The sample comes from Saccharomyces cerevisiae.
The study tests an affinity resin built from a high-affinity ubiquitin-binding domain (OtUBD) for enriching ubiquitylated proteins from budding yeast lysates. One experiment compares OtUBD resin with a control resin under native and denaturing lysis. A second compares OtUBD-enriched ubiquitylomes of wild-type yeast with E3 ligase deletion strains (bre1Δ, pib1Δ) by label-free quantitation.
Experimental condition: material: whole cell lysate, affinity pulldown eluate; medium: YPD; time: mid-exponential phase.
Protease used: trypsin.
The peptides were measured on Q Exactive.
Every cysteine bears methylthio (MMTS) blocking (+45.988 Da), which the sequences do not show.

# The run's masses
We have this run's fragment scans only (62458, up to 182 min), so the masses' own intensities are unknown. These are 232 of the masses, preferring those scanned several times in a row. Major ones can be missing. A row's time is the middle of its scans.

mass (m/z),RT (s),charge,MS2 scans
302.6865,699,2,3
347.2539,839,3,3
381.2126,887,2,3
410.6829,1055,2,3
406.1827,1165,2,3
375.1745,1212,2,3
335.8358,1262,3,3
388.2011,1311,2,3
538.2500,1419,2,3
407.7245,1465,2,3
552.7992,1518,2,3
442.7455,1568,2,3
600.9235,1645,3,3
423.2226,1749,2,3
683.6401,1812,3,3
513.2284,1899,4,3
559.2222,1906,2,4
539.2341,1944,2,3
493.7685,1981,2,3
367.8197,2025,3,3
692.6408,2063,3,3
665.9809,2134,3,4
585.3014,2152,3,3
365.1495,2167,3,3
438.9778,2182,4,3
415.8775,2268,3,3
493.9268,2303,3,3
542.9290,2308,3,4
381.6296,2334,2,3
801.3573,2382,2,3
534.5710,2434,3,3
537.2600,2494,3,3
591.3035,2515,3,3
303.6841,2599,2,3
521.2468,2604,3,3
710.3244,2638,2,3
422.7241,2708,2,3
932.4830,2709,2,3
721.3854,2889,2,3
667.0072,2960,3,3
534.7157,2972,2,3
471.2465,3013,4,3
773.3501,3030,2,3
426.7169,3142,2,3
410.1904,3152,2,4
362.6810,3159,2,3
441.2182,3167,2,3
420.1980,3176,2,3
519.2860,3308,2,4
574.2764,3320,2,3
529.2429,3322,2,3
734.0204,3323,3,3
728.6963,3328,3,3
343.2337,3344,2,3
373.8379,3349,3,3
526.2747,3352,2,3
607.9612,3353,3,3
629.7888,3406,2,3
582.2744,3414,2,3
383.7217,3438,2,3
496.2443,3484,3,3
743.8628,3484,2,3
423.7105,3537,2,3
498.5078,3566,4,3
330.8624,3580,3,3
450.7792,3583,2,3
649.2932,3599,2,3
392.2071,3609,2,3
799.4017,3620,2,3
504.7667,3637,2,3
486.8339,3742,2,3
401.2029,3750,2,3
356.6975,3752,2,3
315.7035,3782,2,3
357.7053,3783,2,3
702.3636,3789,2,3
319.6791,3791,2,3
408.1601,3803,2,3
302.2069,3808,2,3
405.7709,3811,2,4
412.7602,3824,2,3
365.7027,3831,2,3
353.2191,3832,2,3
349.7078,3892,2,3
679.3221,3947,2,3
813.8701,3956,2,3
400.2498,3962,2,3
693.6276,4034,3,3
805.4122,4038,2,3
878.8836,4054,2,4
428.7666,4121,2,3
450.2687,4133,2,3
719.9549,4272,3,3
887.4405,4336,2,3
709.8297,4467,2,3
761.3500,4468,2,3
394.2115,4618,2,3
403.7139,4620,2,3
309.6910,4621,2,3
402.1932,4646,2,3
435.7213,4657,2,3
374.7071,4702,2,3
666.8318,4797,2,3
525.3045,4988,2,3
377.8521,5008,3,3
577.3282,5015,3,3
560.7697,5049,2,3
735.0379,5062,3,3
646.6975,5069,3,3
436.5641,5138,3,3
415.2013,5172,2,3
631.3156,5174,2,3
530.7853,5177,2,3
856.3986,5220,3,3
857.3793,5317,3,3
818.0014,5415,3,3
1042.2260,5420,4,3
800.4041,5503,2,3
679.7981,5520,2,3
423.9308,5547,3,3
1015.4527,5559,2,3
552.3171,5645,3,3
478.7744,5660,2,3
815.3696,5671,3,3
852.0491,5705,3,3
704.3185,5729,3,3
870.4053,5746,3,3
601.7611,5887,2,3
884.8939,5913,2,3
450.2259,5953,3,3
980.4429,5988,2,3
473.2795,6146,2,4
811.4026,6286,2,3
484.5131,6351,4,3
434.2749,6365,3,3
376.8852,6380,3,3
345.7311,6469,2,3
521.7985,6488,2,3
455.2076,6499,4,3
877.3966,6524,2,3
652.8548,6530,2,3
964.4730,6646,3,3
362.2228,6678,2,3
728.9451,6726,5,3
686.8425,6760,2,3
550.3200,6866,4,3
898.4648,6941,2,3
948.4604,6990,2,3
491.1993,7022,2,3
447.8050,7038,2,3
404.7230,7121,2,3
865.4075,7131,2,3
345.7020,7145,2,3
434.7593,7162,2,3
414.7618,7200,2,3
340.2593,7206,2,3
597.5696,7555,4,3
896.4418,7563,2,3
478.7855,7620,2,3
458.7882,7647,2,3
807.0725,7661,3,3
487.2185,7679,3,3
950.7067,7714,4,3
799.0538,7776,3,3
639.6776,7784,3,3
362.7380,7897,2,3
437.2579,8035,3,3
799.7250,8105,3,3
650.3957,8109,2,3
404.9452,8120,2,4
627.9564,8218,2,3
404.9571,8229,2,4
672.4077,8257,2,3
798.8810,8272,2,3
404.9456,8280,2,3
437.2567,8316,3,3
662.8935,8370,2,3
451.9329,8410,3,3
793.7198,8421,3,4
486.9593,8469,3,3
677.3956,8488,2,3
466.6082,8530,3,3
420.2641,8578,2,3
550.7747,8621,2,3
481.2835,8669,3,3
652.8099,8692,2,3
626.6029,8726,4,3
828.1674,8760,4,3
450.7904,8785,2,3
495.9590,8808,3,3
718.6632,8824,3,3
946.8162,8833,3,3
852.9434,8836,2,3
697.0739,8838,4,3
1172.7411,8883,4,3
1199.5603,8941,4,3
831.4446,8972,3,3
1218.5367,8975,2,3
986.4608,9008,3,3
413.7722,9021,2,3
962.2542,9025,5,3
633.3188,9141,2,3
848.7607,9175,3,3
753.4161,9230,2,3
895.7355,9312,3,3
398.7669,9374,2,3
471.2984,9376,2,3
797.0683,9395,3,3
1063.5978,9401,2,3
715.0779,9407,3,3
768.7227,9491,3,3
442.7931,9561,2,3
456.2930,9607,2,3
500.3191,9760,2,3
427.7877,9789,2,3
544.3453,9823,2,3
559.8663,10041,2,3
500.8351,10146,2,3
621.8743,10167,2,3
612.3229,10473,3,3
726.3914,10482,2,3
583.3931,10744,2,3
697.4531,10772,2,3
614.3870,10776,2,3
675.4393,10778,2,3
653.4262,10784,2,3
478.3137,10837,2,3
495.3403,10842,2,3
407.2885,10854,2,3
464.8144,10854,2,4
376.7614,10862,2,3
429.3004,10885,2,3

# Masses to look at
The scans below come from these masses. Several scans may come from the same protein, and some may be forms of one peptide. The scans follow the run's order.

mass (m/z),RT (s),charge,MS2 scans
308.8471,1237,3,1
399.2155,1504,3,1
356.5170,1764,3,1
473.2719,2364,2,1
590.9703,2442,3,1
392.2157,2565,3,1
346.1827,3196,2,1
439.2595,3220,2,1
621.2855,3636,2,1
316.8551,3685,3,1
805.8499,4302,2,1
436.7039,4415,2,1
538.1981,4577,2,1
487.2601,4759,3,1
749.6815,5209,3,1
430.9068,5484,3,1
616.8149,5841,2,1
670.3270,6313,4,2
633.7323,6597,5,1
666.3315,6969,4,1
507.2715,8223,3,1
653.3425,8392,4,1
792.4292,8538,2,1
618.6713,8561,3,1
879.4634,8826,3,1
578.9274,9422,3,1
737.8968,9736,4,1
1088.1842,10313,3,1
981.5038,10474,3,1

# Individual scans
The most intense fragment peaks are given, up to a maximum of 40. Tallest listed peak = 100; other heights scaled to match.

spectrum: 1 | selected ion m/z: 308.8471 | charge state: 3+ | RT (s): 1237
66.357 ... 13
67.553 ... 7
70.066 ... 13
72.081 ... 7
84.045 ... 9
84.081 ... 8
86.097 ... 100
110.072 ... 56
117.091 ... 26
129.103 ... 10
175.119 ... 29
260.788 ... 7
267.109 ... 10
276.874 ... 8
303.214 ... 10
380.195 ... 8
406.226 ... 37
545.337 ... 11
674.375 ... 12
Annotation:
- 175.12: y1 +R
- 303.21: y2 +K
- 545.34: y4 +IE
- 674.38: y5 +E
- 406.23: y6++ +H
- 380.20: b3 +IHE
- 267.11: HE internal
- 84.05: Imm-E-H2O
- 84.08: Imm-K-NH3
- 86.10: Imm-L/I
- 110.07: Imm-H
Possible peptides:
  IHEIEKR | 0.99
Source protein: Chromatin structure-remodeling complex protein RSC8 (RSC8, P43609)

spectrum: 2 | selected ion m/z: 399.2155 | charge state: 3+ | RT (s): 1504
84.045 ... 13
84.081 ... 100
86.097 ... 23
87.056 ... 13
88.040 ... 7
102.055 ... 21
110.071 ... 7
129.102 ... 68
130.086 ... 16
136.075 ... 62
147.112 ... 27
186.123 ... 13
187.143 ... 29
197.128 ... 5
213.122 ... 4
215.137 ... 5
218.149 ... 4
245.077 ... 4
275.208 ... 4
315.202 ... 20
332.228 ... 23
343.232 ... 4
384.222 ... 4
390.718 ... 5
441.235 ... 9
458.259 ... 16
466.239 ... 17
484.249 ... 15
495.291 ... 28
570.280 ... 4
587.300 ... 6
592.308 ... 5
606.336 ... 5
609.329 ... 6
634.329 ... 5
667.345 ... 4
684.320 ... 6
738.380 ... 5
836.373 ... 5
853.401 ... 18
Annotation:
- 147.11: y1 +K
- 275.21: y2 +K
- 332.23: y3 +G
- 495.29: y4 +Y
- 609.33: y5 +N
- 738.38: y6 +E
- 853.40: y7 +D
- 343.23: b3 +KTL
- 458.26: b4 +D
- 587.30: b5 +E
- 129.10: y1-H2O
- 130.09: y1-NH3
- 315.20: y3-NH3
- 592.31: y5-NH3
- 836.37: y7-NH3
- 213.12: b2-NH3
- 441.24: b4-NH3
- 570.28: b5-NH3
- 684.32: b6-NH3
- 186.12: GK internal
- 187.14: TL-CO internal
- 197.13: TL-H2O internal
- 215.14: TL internal
- 245.08: DE internal
- 84.05: Imm-E-H2O
- 84.08: Imm-K-NH3
- 86.10: Imm-L/I
- 87.06: Imm-N
- 88.04: Imm-D
- 102.06: Imm-E
- 136.08: Imm-Y
Possible peptides:
  KTLDENYGKK | 0.99
Source protein: Farnesyl pyrophosphate synthase (ERG20, P08524)

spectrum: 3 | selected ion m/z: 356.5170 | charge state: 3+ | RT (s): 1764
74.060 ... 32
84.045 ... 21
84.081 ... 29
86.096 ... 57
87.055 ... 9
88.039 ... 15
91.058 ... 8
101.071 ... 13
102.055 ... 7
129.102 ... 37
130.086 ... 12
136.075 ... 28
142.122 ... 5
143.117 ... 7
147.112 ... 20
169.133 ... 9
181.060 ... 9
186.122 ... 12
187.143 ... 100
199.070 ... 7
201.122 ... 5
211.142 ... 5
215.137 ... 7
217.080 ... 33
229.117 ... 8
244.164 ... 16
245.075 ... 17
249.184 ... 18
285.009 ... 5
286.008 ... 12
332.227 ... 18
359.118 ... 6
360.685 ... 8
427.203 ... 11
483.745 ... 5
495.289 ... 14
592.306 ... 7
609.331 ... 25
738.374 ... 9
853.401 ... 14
Against scan 2, the neutral mass is about 128.10 Da lighter. The peaks in common include scan 2's y1, y3, y4, y5, y6 and y7. Moved by the same mass: scan 2's b3 to 215.14 (b2 here).
Annotation:
- 147.11: y1 +K
- 74.06: y1++
- 332.23: y3 +GK
- 495.29: y4 +Y
- 609.33: y5 +N
- 738.37: y6 +E
- 853.40: y7 +D
- 427.20: y7++
- 483.75: y8++ +L
- 215.14: b2 +TL
- 129.10: y1-H2O
- 130.09: y1-NH3
- 592.31: y5-NH3
- 360.69: y6-H2O++
- 187.14: a2
- 186.12: GK internal
- 201.12: LD-CO internal
- 217.08: DE-CO internal
- 229.12: LD internal
- 245.08: DE internal
- 359.12: DEN internal
- 84.05: Imm-E-H2O
- 84.08: Imm-K-NH3
- 86.10: Imm-L/I
- 87.06: Imm-N
- 88.04: Imm-D
- 102.06: Imm-E
- 136.08: Imm-Y
Possible peptides:
  TLDENYGKK | 0.99
Source protein: Farnesyl pyrophosphate synthase (ERG20, P08524)

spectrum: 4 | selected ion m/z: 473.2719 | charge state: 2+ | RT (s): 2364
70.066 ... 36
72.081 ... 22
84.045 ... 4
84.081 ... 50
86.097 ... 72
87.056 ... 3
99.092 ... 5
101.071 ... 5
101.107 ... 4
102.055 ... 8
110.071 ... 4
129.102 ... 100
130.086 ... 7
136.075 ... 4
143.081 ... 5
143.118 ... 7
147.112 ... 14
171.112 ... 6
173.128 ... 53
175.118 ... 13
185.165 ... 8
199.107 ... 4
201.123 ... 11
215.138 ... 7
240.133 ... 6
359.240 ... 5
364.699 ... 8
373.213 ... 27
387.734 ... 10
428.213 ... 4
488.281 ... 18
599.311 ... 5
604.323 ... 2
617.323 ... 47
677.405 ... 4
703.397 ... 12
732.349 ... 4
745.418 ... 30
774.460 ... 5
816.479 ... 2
Annotation:
- 175.12: y1 +R
- 359.24: y3 +IA
- 488.28: y4 +E
- 617.32: y5 +E
- 745.42: y6 +K
- 373.21: y6++
- 201.12: b2 +SL
- 599.31: y5-H2O
- 364.70: y6-NH3++
- 173.13: a2
- 84.05: Imm-E-H2O
- 84.08: Imm-K-NH3
- 86.10: Imm-L/I
- 101.11: Imm-K
- 102.06: Imm-E
Possible peptides:
  SLKEEIAR | 0.99
Source protein: Myosin-2 (MYO2, P19524)

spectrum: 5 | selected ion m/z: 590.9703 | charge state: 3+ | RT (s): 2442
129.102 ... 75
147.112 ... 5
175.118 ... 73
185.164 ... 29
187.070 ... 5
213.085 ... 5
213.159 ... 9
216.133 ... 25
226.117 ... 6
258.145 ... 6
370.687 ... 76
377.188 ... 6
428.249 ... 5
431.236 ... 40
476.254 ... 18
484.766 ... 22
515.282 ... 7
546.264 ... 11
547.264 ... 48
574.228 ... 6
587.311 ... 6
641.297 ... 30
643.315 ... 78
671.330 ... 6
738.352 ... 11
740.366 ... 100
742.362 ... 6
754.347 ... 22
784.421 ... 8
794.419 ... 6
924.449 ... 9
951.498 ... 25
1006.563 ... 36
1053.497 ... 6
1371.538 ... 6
Annotation: no assignments
Possible peptides: not identified

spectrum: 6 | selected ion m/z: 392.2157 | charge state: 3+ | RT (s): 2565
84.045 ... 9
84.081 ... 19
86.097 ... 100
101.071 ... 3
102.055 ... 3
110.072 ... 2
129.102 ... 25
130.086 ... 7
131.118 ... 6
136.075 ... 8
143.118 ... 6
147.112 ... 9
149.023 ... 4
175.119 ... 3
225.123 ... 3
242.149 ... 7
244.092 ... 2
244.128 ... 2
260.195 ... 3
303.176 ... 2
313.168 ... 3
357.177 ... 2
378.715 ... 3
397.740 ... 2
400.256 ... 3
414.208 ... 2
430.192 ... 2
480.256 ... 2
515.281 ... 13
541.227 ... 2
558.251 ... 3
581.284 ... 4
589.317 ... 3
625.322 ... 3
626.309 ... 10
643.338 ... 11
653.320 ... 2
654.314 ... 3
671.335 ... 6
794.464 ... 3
Annotation:
- 147.11: y1 +K
- 260.20: y2 +I
- 589.32: y5 +EEA
- 244.09: b2 +QD
- 357.18: b3 +L
- 129.10: y1-H2O
- 130.09: y1-NH3
- 515.28: y9-NH3++
- 101.07: a1
- 84.05: Imm-E-H2O
- 84.08: Imm-K-NH3
- 86.10: Imm-L/I
- 102.06: Imm-E
Possible peptides:
  QDLTKEEAIK | 0.99
Source protein: Proteasome subunit beta type-2 (PUP1, P25043)

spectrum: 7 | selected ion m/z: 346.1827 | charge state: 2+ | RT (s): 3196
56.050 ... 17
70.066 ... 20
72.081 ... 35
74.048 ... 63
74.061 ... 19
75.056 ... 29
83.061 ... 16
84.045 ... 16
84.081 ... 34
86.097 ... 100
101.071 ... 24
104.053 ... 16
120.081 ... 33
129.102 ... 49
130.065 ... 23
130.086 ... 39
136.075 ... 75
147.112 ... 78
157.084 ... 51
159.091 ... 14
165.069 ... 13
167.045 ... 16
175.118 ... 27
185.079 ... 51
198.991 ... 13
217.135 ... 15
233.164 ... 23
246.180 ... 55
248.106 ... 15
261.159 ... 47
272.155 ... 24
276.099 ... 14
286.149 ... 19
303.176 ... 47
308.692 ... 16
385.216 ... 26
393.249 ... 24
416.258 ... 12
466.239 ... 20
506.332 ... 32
Annotation: no assignments
Possible peptides: unknown

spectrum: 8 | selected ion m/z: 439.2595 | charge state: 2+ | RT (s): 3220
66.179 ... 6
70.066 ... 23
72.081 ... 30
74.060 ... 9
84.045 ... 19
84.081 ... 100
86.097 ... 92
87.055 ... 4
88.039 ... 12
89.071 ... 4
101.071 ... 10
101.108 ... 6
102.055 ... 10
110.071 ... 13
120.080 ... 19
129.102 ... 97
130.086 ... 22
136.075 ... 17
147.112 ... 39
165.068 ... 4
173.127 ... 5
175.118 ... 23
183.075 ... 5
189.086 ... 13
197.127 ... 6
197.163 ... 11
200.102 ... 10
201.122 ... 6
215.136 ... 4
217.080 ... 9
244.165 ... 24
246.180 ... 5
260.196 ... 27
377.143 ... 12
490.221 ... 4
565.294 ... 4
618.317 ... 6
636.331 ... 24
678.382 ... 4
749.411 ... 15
Annotation:
- 147.11: y1 +K
- 260.20: y2 +L
- 636.33: y5 +FND
- 749.41: y6 +I
- 618.32: b5
- 129.10: y1-H2O
- 130.09: y1-NH3
- 101.11: a1
- 377.14: FND internal
- 84.08: Imm-K-NH3
- 86.10: Imm-L/I
- 87.06: Imm-N
- 88.04: Imm-D
- 120.08: Imm-F
Possible peptides:
  KIFNDLK | 0.98
Source protein: Farnesyl pyrophosphate synthase (ERG20, P08524)

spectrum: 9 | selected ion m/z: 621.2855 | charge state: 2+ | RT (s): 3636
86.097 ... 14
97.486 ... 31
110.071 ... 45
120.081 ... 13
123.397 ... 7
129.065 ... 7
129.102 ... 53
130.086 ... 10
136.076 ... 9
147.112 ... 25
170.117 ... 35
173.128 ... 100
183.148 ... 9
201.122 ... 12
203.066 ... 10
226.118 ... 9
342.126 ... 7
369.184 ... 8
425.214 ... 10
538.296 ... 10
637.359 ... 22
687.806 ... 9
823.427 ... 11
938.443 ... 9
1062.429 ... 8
Annotation:
- 425.21: y3 +SYR
- 538.30: y4 +I
- 637.36: y5 +V
- 823.43: y7 +GE
- 938.44: y8 +D
- 203.07: b2 +SD
- 86.10: Imm-L/I
- 136.08: Imm-Y
Possible peptides:
  SDTDGEVISYR | 0.99
Source protein: Non-structural maintenance of chromosome element 3 (NSE3, Q05541)

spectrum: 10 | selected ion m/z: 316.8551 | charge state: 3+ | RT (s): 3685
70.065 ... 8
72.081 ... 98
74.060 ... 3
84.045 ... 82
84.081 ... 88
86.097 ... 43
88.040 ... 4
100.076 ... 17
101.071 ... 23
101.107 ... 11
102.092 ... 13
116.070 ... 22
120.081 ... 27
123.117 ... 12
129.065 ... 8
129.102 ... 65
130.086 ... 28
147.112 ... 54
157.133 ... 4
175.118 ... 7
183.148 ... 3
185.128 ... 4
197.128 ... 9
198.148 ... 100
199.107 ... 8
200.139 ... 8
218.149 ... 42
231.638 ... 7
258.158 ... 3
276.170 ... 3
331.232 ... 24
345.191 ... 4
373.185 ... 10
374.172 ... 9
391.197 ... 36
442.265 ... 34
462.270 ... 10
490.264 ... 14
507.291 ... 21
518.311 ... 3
Annotation:
- 147.11: y1 +K
- 74.06: y1++
- 218.15: y2 +A
- 331.23: y3 +L
- 276.17: b2 +KF
- 391.20: b3 +D
- 490.26: b4 +V
- 129.10: y1-H2O
- 130.09: y1-NH3
- 200.14: y2-H2O
- 442.27: y4-NH3
- 258.16: b2-H2O
- 373.19: b3-H2O
- 374.17: b3-NH3
- 101.11: a1
- 462.27: a4
- 157.13: LA-CO internal
- 185.13: LA internal
- 72.08: Imm-V
- 84.05: Imm-Q-NH3
- 84.08: Imm-K-NH3
- 86.10: Imm-L/I
- 88.04: Imm-D
- 101.07: Imm-Q
- 120.08: Imm-F
Possible peptides:
  KFDVQLAK | 0.99
Source protein: SEC14 cytosolic factor (SEC14, P24280)

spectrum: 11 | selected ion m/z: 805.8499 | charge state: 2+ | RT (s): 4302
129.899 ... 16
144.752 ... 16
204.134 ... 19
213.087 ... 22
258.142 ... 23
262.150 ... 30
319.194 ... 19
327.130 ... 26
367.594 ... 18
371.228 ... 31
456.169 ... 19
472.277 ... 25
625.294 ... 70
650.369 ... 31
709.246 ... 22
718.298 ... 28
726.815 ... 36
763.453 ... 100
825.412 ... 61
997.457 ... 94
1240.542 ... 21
Annotation:
- 262.15: y2 +SR
- 625.29: y5 +SFE
- 825.41: y7 +SL
- 997.46: y9 +GD
- 1240.54: y11 +NE
- 726.82: y13++ +PD
- 718.30: y13-NH3++
- 213.09: PD internal
- 327.13: PDN internal
- 456.17: PDNE internal
Possible peptides:
  SAPDNEGDSLSFESR | 0.90
Source protein: Inhibitory regulator protein IRA1 (IRA1, P18963)

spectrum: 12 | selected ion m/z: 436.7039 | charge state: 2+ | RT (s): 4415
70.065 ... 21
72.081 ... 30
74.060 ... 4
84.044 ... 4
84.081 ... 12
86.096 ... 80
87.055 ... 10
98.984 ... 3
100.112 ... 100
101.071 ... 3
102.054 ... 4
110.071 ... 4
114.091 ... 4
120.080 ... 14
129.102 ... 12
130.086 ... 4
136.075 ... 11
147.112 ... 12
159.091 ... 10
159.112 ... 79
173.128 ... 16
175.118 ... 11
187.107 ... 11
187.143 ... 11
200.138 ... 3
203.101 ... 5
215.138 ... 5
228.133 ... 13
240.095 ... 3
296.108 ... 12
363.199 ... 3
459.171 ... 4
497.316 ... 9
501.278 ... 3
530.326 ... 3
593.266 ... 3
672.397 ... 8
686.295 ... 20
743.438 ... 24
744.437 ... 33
Annotation:
- 147.11: y1 +K
- 296.11: y2 +C
- 459.17: y3 +Y
- 686.30: y6 +GGL
- 187.11: b2 +SV
- 129.10: y1-H2O
- 130.09: y1-NH3
- 159.11: a2
- 228.13: GGL internal
- 72.08: Imm-V
- 84.08: Imm-K-NH3
- 86.10: Imm-L/I
- 136.08: Imm-Y
Possible peptides:
  SVGGLYCK | 0.90
Source protein: Beta-glucosidase-like protein NCA3, mitochondrial (NCA3, P46955) (or a close relative)

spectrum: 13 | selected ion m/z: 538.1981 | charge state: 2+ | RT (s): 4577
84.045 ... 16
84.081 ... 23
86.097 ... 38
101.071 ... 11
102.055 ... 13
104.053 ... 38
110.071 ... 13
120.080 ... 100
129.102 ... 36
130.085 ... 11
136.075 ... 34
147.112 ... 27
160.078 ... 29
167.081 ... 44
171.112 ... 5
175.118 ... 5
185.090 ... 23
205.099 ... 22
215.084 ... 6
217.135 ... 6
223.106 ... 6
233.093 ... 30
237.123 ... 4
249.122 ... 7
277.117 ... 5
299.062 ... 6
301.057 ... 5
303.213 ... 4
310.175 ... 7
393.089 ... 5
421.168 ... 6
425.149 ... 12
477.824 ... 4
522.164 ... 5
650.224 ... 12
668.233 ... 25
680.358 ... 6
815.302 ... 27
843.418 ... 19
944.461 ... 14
Annotation:
- 147.11: y1 +K
- 425.15: y3 +CE
- 668.23: y5 +EN
- 815.30: y6 +F
- 129.10: y1-H2O
- 130.09: y1-NH3
- 522.16: y4-NH3
- 650.22: y5-H2O
- 102.06: a1
- 233.09: a2
- 249.12: FE-CO internal
- 277.12: FE internal
- 393.09: ENC internal
- 84.05: Imm-E-H2O
- 84.08: Imm-K-NH3
- 104.05: Imm-M
- 120.08: Imm-F
Possible peptides:
  EMFENCEK | 0.95
Source protein: SEC14 cytosolic factor (SEC14, P24280)

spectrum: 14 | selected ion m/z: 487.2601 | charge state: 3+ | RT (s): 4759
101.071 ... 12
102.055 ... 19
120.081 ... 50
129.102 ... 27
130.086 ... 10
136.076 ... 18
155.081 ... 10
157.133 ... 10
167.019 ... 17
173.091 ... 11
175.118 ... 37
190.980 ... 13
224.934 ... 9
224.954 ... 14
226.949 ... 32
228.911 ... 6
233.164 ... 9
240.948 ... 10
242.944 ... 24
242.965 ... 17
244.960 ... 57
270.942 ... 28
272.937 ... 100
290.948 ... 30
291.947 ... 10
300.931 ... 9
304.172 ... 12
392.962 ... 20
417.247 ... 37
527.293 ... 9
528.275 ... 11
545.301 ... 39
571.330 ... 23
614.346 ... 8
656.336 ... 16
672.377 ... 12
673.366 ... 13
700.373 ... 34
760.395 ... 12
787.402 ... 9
Annotation:
- 175.12: y1 +R
- 417.25: y3 +IE
- 545.30: y4 +Q
- 673.37: y5 +Q
- 760.40: y6 +S
- 304.17: b2 +FR
- 571.33: b5 +LPG
- 700.37: b6 +E
- 787.40: b7 +S
- 527.29: y4-H2O
- 528.28: y4-NH3
- 656.34: y5-NH3
- 672.38: a6
- 101.07: Imm-Q
- 102.06: Imm-E
- 120.08: Imm-F
Possible peptides:
  FRLPGESQQIER | 0.99
Source protein: ARF guanine-nucleotide exchange factor 2 (GEA2, P39993) (or a close relative)

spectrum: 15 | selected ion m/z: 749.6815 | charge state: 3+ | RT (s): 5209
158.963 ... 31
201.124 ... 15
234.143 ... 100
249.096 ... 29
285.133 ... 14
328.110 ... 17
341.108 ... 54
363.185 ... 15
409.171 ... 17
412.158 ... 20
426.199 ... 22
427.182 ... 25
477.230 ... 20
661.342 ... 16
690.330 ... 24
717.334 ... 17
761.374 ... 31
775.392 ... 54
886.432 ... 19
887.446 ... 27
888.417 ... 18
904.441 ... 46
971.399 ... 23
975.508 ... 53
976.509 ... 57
Annotation: no assignments
Possible peptides: no reliable match

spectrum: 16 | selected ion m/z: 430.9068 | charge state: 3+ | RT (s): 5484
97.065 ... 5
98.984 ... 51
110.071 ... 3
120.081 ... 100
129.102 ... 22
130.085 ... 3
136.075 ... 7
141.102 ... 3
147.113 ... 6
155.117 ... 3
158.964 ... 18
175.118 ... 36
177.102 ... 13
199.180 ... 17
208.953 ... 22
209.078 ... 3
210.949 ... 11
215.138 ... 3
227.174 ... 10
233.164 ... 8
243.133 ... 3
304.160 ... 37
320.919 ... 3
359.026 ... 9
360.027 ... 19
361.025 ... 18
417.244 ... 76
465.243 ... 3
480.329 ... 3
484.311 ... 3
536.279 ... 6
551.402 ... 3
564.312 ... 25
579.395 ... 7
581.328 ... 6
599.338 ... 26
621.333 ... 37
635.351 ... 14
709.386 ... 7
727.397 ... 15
Annotation:
- 175.12: y1 +R
- 304.16: y2 +E
- 417.24: y3 +I
- 564.31: y4 +F
- 621.33: y5 +G
- 484.31: b4
- 599.34: b5 +D
- 727.40: b7 +AG
- 581.33: b5-H2O
- 709.39: b7-H2O
- 199.18: LL-CO internal
- 215.14: LE-CO internal
- 227.17: LL internal
- 243.13: LE internal
- 120.08: Imm-F
Possible peptides:
  KLLEDAGFIER | 0.99
Source protein: SEC14 cytosolic factor (SEC14, P24280)

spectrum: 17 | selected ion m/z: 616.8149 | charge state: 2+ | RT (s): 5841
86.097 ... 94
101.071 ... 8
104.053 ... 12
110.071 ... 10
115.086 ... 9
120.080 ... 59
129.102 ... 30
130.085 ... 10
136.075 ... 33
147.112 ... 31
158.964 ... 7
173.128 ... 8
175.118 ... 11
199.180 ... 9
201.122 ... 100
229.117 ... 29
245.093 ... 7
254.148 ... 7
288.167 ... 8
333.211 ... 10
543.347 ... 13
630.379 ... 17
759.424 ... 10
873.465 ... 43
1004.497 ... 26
Annotation:
- 147.11: y1 +K
- 333.21: y3 +SV
- 543.35: y5 +PI
- 630.38: y6 +S
- 759.42: y7 +E
- 873.47: y8 +N
- 1004.50: y9 +M
- 229.12: b2 +DI
- 129.10: y1-H2O
- 130.09: y1-NH3
- 201.12: a2
- 86.10: Imm-L/I
- 104.05: Imm-M
Possible peptides:
  DIMNESPISVK | 0.99
Source protein: Anion/proton exchange transporter GEF1 (GEF1, P37020)

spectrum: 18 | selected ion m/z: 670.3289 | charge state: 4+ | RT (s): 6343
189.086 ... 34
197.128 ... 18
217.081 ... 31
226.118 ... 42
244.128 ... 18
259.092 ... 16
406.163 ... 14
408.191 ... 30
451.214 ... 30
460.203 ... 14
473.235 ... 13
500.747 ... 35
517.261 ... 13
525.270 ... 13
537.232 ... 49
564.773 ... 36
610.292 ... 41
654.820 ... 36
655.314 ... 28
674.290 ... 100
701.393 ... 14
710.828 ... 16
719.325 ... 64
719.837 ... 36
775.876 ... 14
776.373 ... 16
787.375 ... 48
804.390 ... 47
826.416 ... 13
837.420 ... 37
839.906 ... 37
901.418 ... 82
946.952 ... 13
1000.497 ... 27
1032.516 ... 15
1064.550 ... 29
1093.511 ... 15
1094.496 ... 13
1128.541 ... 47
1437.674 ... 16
Annotation:
- 408.19: y3 +M(+15.99)NK
- 537.23: y4 +E
- 674.29: y5 +H
- 787.38: y6 +L
- 901.42: y7 +N
- 451.21: y7++
- 1000.50: y8 +V
- 500.75: y8++
- 1128.54: y10 +GA
- 564.77: y10++
- 217.08: b2 +TD
- 460.20: b4 +KD
- 1032.52: b9
- 654.82: b11++ +FE
- 1437.67: b12 +E
- 719.33: b12++
- 775.88: b13++ +L
- 804.39: b14++ +G
- 839.91: b15++ +A
- 244.13: y2-NH3
- 473.24: y4-CH4SO
- 610.29: y5-CH4SO
- 837.42: y7-CH4SO
- 1064.55: y10-CH4SO
- 655.31: b6-H2O
- 710.83: b12-NH3++
- 189.09: a2
- 197.13: PV internal
- 259.09: EE internal
- 406.16: FEE internal
- 776.37: b13++ 13C
Possible peptides:
  TDKDGRPVYFEELGAVNLHEM(+15.99)NK | 0.99
Source protein: SEC14 cytosolic factor (SEC14, P24280)

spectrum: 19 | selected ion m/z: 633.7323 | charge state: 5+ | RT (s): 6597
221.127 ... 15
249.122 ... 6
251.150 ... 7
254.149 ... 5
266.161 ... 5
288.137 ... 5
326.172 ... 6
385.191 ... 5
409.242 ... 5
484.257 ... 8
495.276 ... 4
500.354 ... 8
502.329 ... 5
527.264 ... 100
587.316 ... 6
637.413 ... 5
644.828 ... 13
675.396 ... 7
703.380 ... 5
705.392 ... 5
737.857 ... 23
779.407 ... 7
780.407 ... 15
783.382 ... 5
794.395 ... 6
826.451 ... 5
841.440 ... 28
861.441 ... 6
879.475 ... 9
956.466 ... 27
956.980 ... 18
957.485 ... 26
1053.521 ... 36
Annotation:
- 502.33: y4
- 587.32: y10++
- 644.83: y11++ +D
- 737.86: y13++ +GE
- 794.40: y14++ +L
- 956.98: y17++ +PLD
- 861.44: y22+++
- 484.26: b5
- 957.49: y17++ 13C
Possible peptides:
  VPVGMVYQLHKPLDLGEDGEVRDDINKK | 0.90
Source protein: Pre-rRNA-processing protein RIX1 (RIX1, P38883)
Another precursor seems to contribute: DVPDFEGVYVK (2+, m/z 634.31): y3 409.24, y7 841.44, y8 956.47, y9 1053.52

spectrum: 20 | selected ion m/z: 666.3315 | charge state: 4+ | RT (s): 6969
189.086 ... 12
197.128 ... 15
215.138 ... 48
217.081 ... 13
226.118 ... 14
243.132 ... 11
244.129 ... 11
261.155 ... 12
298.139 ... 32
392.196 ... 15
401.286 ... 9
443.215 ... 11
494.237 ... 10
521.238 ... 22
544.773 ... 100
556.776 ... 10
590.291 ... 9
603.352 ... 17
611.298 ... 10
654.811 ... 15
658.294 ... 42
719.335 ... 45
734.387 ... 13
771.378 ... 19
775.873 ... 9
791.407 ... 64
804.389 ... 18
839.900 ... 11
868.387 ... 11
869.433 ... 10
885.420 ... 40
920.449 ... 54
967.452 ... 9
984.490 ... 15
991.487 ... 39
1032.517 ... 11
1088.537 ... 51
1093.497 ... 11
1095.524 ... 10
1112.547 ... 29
Compared with scan 18, this peptide measures about 15.99 Da lighter. The peaks in common include that scan's b2, b9, b11++, b12++, b13++, b14++ and b15++. Moved by the same mass: that scan's y3 to 392.20, y4 to 521.24, y5 to 658.29, y6 to 771.38, y7 to 885.42.
Annotation:
- 261.16: y2 +NK
- 392.20: y3 +M
- 521.24: y4 +E
- 658.29: y5 +H
- 771.38: y6 +L
- 885.42: y7 +N
- 443.22: y7++
- 984.49: y8 +V
- 1112.55: y10 +GA
- 556.78: y10++
- 217.08: b2 +TD
- 869.43: b8
- 1032.52: b9 +Y
- 590.29: b10++ +F
- 654.81: b11++ +E
- 719.34: b12++ +E
- 775.87: b13++ +L
- 804.39: b14++ +G
- 839.90: b15++ +A
- 244.13: y2-NH3
- 868.39: y7-NH3
- 967.45: y8-NH3
- 1095.52: y10-NH3
- 189.09: a2
- 197.13: PV internal
- 215.14: EL-CO internal
- 243.13: EL internal
- 494.24: NLHE internal
Possible peptides:
  TDKDGRPVYFEELGAVNLHEMNK | 0.99
Source protein: SEC14 cytosolic factor (SEC14, P24280)

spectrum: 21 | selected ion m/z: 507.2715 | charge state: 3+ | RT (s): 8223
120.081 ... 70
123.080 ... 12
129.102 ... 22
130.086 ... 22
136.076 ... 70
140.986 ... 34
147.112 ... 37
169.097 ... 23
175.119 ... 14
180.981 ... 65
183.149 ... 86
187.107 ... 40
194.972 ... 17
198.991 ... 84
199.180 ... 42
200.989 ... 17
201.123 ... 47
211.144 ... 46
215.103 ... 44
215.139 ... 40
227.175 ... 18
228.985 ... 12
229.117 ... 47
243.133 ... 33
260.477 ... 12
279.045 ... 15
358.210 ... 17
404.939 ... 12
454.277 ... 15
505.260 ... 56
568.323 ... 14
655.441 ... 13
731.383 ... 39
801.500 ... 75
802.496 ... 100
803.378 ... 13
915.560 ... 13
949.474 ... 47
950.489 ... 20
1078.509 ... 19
Annotation: no assignments
Possible peptides: no reliable match

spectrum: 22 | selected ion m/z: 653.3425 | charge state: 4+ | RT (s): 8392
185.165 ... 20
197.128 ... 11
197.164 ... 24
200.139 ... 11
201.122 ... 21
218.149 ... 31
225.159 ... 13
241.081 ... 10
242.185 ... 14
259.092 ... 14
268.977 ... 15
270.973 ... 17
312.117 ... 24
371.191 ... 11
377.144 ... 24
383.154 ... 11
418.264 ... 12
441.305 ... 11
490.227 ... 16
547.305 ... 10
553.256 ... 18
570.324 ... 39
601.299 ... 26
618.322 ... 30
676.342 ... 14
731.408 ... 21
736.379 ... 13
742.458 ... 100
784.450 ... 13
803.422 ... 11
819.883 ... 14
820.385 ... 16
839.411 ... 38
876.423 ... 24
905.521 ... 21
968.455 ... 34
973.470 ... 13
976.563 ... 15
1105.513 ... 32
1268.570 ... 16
Annotation:
- 218.15: y2 +AK
- 418.26: y4 +SI
- 547.31: y5 +E
- 676.34: y6 +E
- 839.41: y7 +Y
- 968.46: y8 +E
- 1105.51: y9 +H
- 553.26: y9++
- 1268.57: y10 +Y
- 819.88: y13++ +EQL
- 876.42: y14++ +I
- 242.19: b2 +KI
- 618.32: b5 +FND
- 731.41: b6 +L
- 200.14: y2-H2O
- 201.12: y2-NH3
- 225.16: b2-NH3
- 601.30: b5-NH3
- 241.08: EE-H2O internal
- 259.09: EE internal
- 371.19: IEQ internal
- 377.14: FND internal
- 490.23: IFND internal
- 820.39: y13++ 13C
Possible peptides:
  KIFNDLKIEQLYHEYEESIAK | 0.99
Source protein: Farnesyl pyrophosphate synthase (ERG20, P08524)

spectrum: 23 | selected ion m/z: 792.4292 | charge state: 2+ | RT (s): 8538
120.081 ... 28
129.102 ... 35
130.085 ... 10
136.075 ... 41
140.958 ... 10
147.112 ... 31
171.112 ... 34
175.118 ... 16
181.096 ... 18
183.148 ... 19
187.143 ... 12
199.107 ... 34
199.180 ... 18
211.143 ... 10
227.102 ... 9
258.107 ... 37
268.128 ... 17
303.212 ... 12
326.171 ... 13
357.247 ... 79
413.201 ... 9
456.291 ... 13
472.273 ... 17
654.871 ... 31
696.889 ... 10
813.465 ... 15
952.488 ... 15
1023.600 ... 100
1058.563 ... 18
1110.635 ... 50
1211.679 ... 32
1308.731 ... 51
Annotation:
- 147.11: y1 +K
- 357.25: y3 +PI
- 472.27: y4 +D
- 813.47: y7 +DLI
- 1023.60: y9 +PI
- 1110.64: y10 +S
- 1211.68: y11 +T
- 1308.73: y12 +P
- 654.87: y12++
- 129.10: y1-H2O
- 130.09: y1-NH3
- 258.11: b3-H2O
- 171.11: TP-CO internal
- 181.10: TP-H2O internal
- 183.15: PI-CO internal
- 199.11: TP internal
- 211.14: PI internal
- 326.17: PID internal
- 413.20: SPID internal
Possible peptides:
  SSTPTSPIDLIDPIK | 0.99
Source protein: Phosphatidylinositol 4-kinase PIK1 (PIK1, P39104)

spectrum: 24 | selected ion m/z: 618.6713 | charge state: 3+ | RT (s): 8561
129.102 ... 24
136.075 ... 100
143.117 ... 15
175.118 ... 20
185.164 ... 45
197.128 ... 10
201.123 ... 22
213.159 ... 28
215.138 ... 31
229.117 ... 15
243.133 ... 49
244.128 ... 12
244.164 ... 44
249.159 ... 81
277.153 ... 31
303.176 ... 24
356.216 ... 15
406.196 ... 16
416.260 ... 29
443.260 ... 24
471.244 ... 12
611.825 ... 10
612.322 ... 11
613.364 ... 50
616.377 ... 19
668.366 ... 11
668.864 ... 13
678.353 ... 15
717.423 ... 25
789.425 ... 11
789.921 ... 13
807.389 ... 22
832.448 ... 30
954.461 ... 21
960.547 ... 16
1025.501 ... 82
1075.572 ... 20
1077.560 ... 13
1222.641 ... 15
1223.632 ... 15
Annotation:
- 175.12: y1 +R
- 303.18: y3 +GA
- 416.26: y4 +I
- 616.38: y6 +SI
- 717.42: y7 +T
- 832.45: y8 +D
- 960.55: y9 +K
- 1075.57: y10 +D
- 1222.64: y11 +F
- 611.83: y11++
- 668.37: y12++ +L
- 789.43: y14++ +EI
- 277.15: b2 +YL
- 406.20: b3 +E
- 249.16: a2
- 201.12: SI internal
- 215.14: LE-CO internal
- 243.13: LE internal
- 244.13: DK internal
- 356.22: LEI internal
- 136.08: Imm-Y
- 612.32: y11++ 13C
- 668.86: y12++ 13C
- 789.92: y14++ 13C
Possible peptides:
  YLEILFDKDTSIIGAR | 0.99
Source protein: Myosin-2 (MYO2, P19524)

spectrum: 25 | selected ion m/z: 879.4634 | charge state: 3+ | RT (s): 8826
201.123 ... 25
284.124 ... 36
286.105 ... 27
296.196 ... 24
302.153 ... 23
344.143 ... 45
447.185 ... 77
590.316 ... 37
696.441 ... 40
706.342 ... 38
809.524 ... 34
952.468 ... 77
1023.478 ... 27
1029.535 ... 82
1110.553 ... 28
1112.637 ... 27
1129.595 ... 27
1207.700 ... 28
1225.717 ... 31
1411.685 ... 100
Annotation:
- 952.47: y9
- 1110.55: y11 +SA
- 1411.69: y14 +PGF
- 706.34: y14++
- 696.44: b7
- 809.52: b8 +I
- 1112.64: b11 +SES
- 1225.72: b12 +L
- 296.20: b3-NH3
- 1207.70: b12-H2O
- 201.12: IS internal
Possible peptides:
  KAINAVVISESLPGFSAGETSGFLNK | 0.60
Source protein: Myosin-2 (MYO2, P19524), if the peptide is right

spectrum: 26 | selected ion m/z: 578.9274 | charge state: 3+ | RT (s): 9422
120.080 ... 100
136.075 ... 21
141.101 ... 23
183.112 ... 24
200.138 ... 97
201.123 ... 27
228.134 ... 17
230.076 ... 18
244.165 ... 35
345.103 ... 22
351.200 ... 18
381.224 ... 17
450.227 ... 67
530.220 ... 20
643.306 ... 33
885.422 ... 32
Annotation:
- 244.17: y2 +PK
- 381.22: y3 +H
- 530.22: y4 +C
- 643.31: y5 +L
- 885.42: y7 +EL
- 228.13: b2 +NI
- 200.14: a2
- 230.08: ND internal
- 345.10: NDD internal
- 120.08: Imm-F
Possible peptides:
  NINDDMFELLCHPK | 0.90
Source protein: Pre-rRNA-processing protein RIX1 (RIX1, P38883)

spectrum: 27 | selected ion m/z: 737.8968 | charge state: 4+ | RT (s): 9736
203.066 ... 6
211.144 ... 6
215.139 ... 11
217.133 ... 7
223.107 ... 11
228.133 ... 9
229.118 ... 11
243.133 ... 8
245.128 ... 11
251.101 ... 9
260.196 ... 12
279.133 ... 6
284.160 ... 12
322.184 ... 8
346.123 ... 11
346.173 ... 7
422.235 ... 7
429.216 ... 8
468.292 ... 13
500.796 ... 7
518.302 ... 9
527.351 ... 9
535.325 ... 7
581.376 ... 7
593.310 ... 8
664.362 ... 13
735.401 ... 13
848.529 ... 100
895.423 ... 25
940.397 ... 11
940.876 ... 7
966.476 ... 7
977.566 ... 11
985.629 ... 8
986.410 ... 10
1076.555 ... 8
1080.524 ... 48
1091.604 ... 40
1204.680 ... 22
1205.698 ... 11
Annotation:
- 260.20: y2 +IK
- 468.29: y4 +HA
- 581.38: y5 +L
- 848.53: y8 +PAV
- 977.57: y9 +E
- 1091.60: y10 +N
- 422.24: b4
- 535.33: b5 +L
- 664.36: b6 +E
- 735.40: b7 +A
- 1080.52: b10 +TED
- 518.30: b5-NH3
- 211.14: PI internal
- 215.14: LT internal
- 223.11: SY-CO internal
- 228.13: LN internal
- 229.12: DL internal
- 243.13: LE internal
- 251.10: SY internal
- 322.18: LHA internal
- 346.12: TED internal
Possible peptides:
  NPPILEATEDLTSLSYLNEPAVLHAIK | 0.90
Source protein: Myosin-2 (MYO2, P19524)

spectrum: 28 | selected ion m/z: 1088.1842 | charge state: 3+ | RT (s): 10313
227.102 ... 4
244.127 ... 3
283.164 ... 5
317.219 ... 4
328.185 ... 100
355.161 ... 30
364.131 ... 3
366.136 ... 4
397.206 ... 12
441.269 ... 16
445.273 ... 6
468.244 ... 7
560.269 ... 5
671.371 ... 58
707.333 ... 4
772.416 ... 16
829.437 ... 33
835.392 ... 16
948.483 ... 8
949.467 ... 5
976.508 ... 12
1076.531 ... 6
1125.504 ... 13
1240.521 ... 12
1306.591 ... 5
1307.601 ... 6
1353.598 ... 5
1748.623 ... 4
Annotation:
- 317.22: y3 +IGK
- 445.27: y4 +Q
- 671.37: y6 +PE
- 772.42: y7 +T
- 829.44: y8 +G
- 976.51: y9 +F
- 1125.50: y10 +C
- 1240.52: y11 +D
- 1353.60: y12 +L
- 328.19: b3 +DVL
- 441.27: b4 +I
- 227.10: PE internal
- 355.16: PEQ internal
- 397.21: PLGE internal
- 468.24: PEQI internal
- 560.27: PLGEY internal
- 707.33: PLGEYF internal
Possible peptides:
  DVLIPLGEYFQIQDDYLDCFGTPEQIGK | 0.90
Source protein: Farnesyl pyrophosphate synthase (ERG20, P08524)

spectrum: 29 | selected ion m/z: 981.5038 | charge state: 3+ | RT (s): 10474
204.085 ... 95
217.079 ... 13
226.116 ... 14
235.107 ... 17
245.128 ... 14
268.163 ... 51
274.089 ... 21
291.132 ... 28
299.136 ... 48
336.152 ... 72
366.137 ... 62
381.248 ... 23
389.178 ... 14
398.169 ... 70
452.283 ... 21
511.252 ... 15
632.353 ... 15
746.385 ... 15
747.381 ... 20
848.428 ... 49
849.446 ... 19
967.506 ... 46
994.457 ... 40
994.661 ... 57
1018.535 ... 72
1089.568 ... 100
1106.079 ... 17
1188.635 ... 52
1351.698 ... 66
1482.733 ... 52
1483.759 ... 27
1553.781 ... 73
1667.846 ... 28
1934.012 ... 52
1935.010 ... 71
Annotation:
- 632.35: y5
- 747.38: y6 +D
- 848.43: y7 +T
- 1018.54: y9 +GI
- 1089.57: y10 +A
- 1188.64: y11 +V
- 1351.70: y12 +Y
- 1482.73: y13 +M
- 1553.78: y14 +A
- 1934.01: y18
- 967.51: y18++
- 336.15: b3 +TAY
- 217.08: TD internal
- 235.11: AY internal
- 268.16: PVA internal
- 381.25: LPVA internal
- 398.17: AYY internal
- 452.28: PVALA internal
- 511.25: SFYL internal
- 1935.01: y18 13C
Possible peptides:
  TAYYSFYLPVALAMYVAGITDEKDLK | 0.90
Source protein: Farnesyl pyrophosphate synthase (ERG20, P08524)

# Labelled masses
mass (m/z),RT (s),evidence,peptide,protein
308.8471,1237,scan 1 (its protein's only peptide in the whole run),IHEIEKR,RSC8 (rests on one peptide)
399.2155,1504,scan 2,KTLDENYGKK,ERG20
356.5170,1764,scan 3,TLDENYGKK,ERG20
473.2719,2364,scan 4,SLKEEIAR,MYO2
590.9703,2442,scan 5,no label,-
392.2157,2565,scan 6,QDLTKEEAIK,PUP1
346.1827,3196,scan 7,no label,-
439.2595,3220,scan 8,KIFNDLK,ERG20
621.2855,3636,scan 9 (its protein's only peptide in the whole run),SDTDGEVISYR,NSE3 (rests on one peptide)
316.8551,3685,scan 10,KFDVQLAK,SEC14
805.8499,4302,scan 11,SAPDNEGDSLSFESR,IRA1
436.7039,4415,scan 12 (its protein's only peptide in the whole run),SVGGLYCK,NCA3 (or a close relative) (rests on one peptide)
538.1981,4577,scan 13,EMFENCEK,SEC14
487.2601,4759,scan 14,FRLPGESQQIER,GEA2 (or a close relative)
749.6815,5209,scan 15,no label,-
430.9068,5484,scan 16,KLLEDAGFIER,SEC14
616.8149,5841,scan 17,DIMNESPISVK,GEF1
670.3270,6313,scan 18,TDKDGRPVYFEELGAVNLHEM(+15.99)NK,SEC14
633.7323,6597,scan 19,VPVGMVYQLHKPLDLGEDGEVRDDINKK,RIX1
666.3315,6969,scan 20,TDKDGRPVYFEELGAVNLHEMNK,SEC14
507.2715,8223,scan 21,no label,-
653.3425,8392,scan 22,KIFNDLKIEQLYHEYEESIAK,ERG20
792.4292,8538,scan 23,SSTPTSPIDLIDPIK,PIK1
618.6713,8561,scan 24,YLEILFDKDTSIIGAR,MYO2
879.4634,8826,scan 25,KAINAVVISESLPGFSAGETSGFLNK (uncertain),"MYO2, if the peptide is right"
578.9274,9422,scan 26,NINDDMFELLCHPK,RIX1
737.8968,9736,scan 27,NPPILEATEDLTSLSYLNEPAVLHAIK,MYO2
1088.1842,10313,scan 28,DVLIPLGEYFQIQDDYLDCFGTPEQIGK,ERG20
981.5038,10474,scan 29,TAYYSFYLPVALAMYVAGITDEKDLK,ERG20

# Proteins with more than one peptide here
- Scans 2, 3, 8, 22, 28 and 29: 6 peptides of Farnesyl pyrophosphate synthase (ERG20, P08524). These scans cover residues 198-223, 227-254, 281-290 and 300-320 of its 352 residues.
- Scans 4, 24 and 27: 3 peptides of Myosin-2 (MYO2, P19524). These scans cover residues 65-91, 232-247 and 1072-1079 of its 1574 residues. Scan 25 may belong here too.
- Scans 10, 13, 16, 18 and 20: 4 peptides of SEC14 cytosolic factor (SEC14, P24280). These scans cover residues 42-52, 66-81 and 114-136 of its 304 residues.
- Scans 19 and 26: 2 peptides of Pre-rRNA-processing protein RIX1 (RIX1, P38883). These scans cover residues 597-638 of its 763 residues.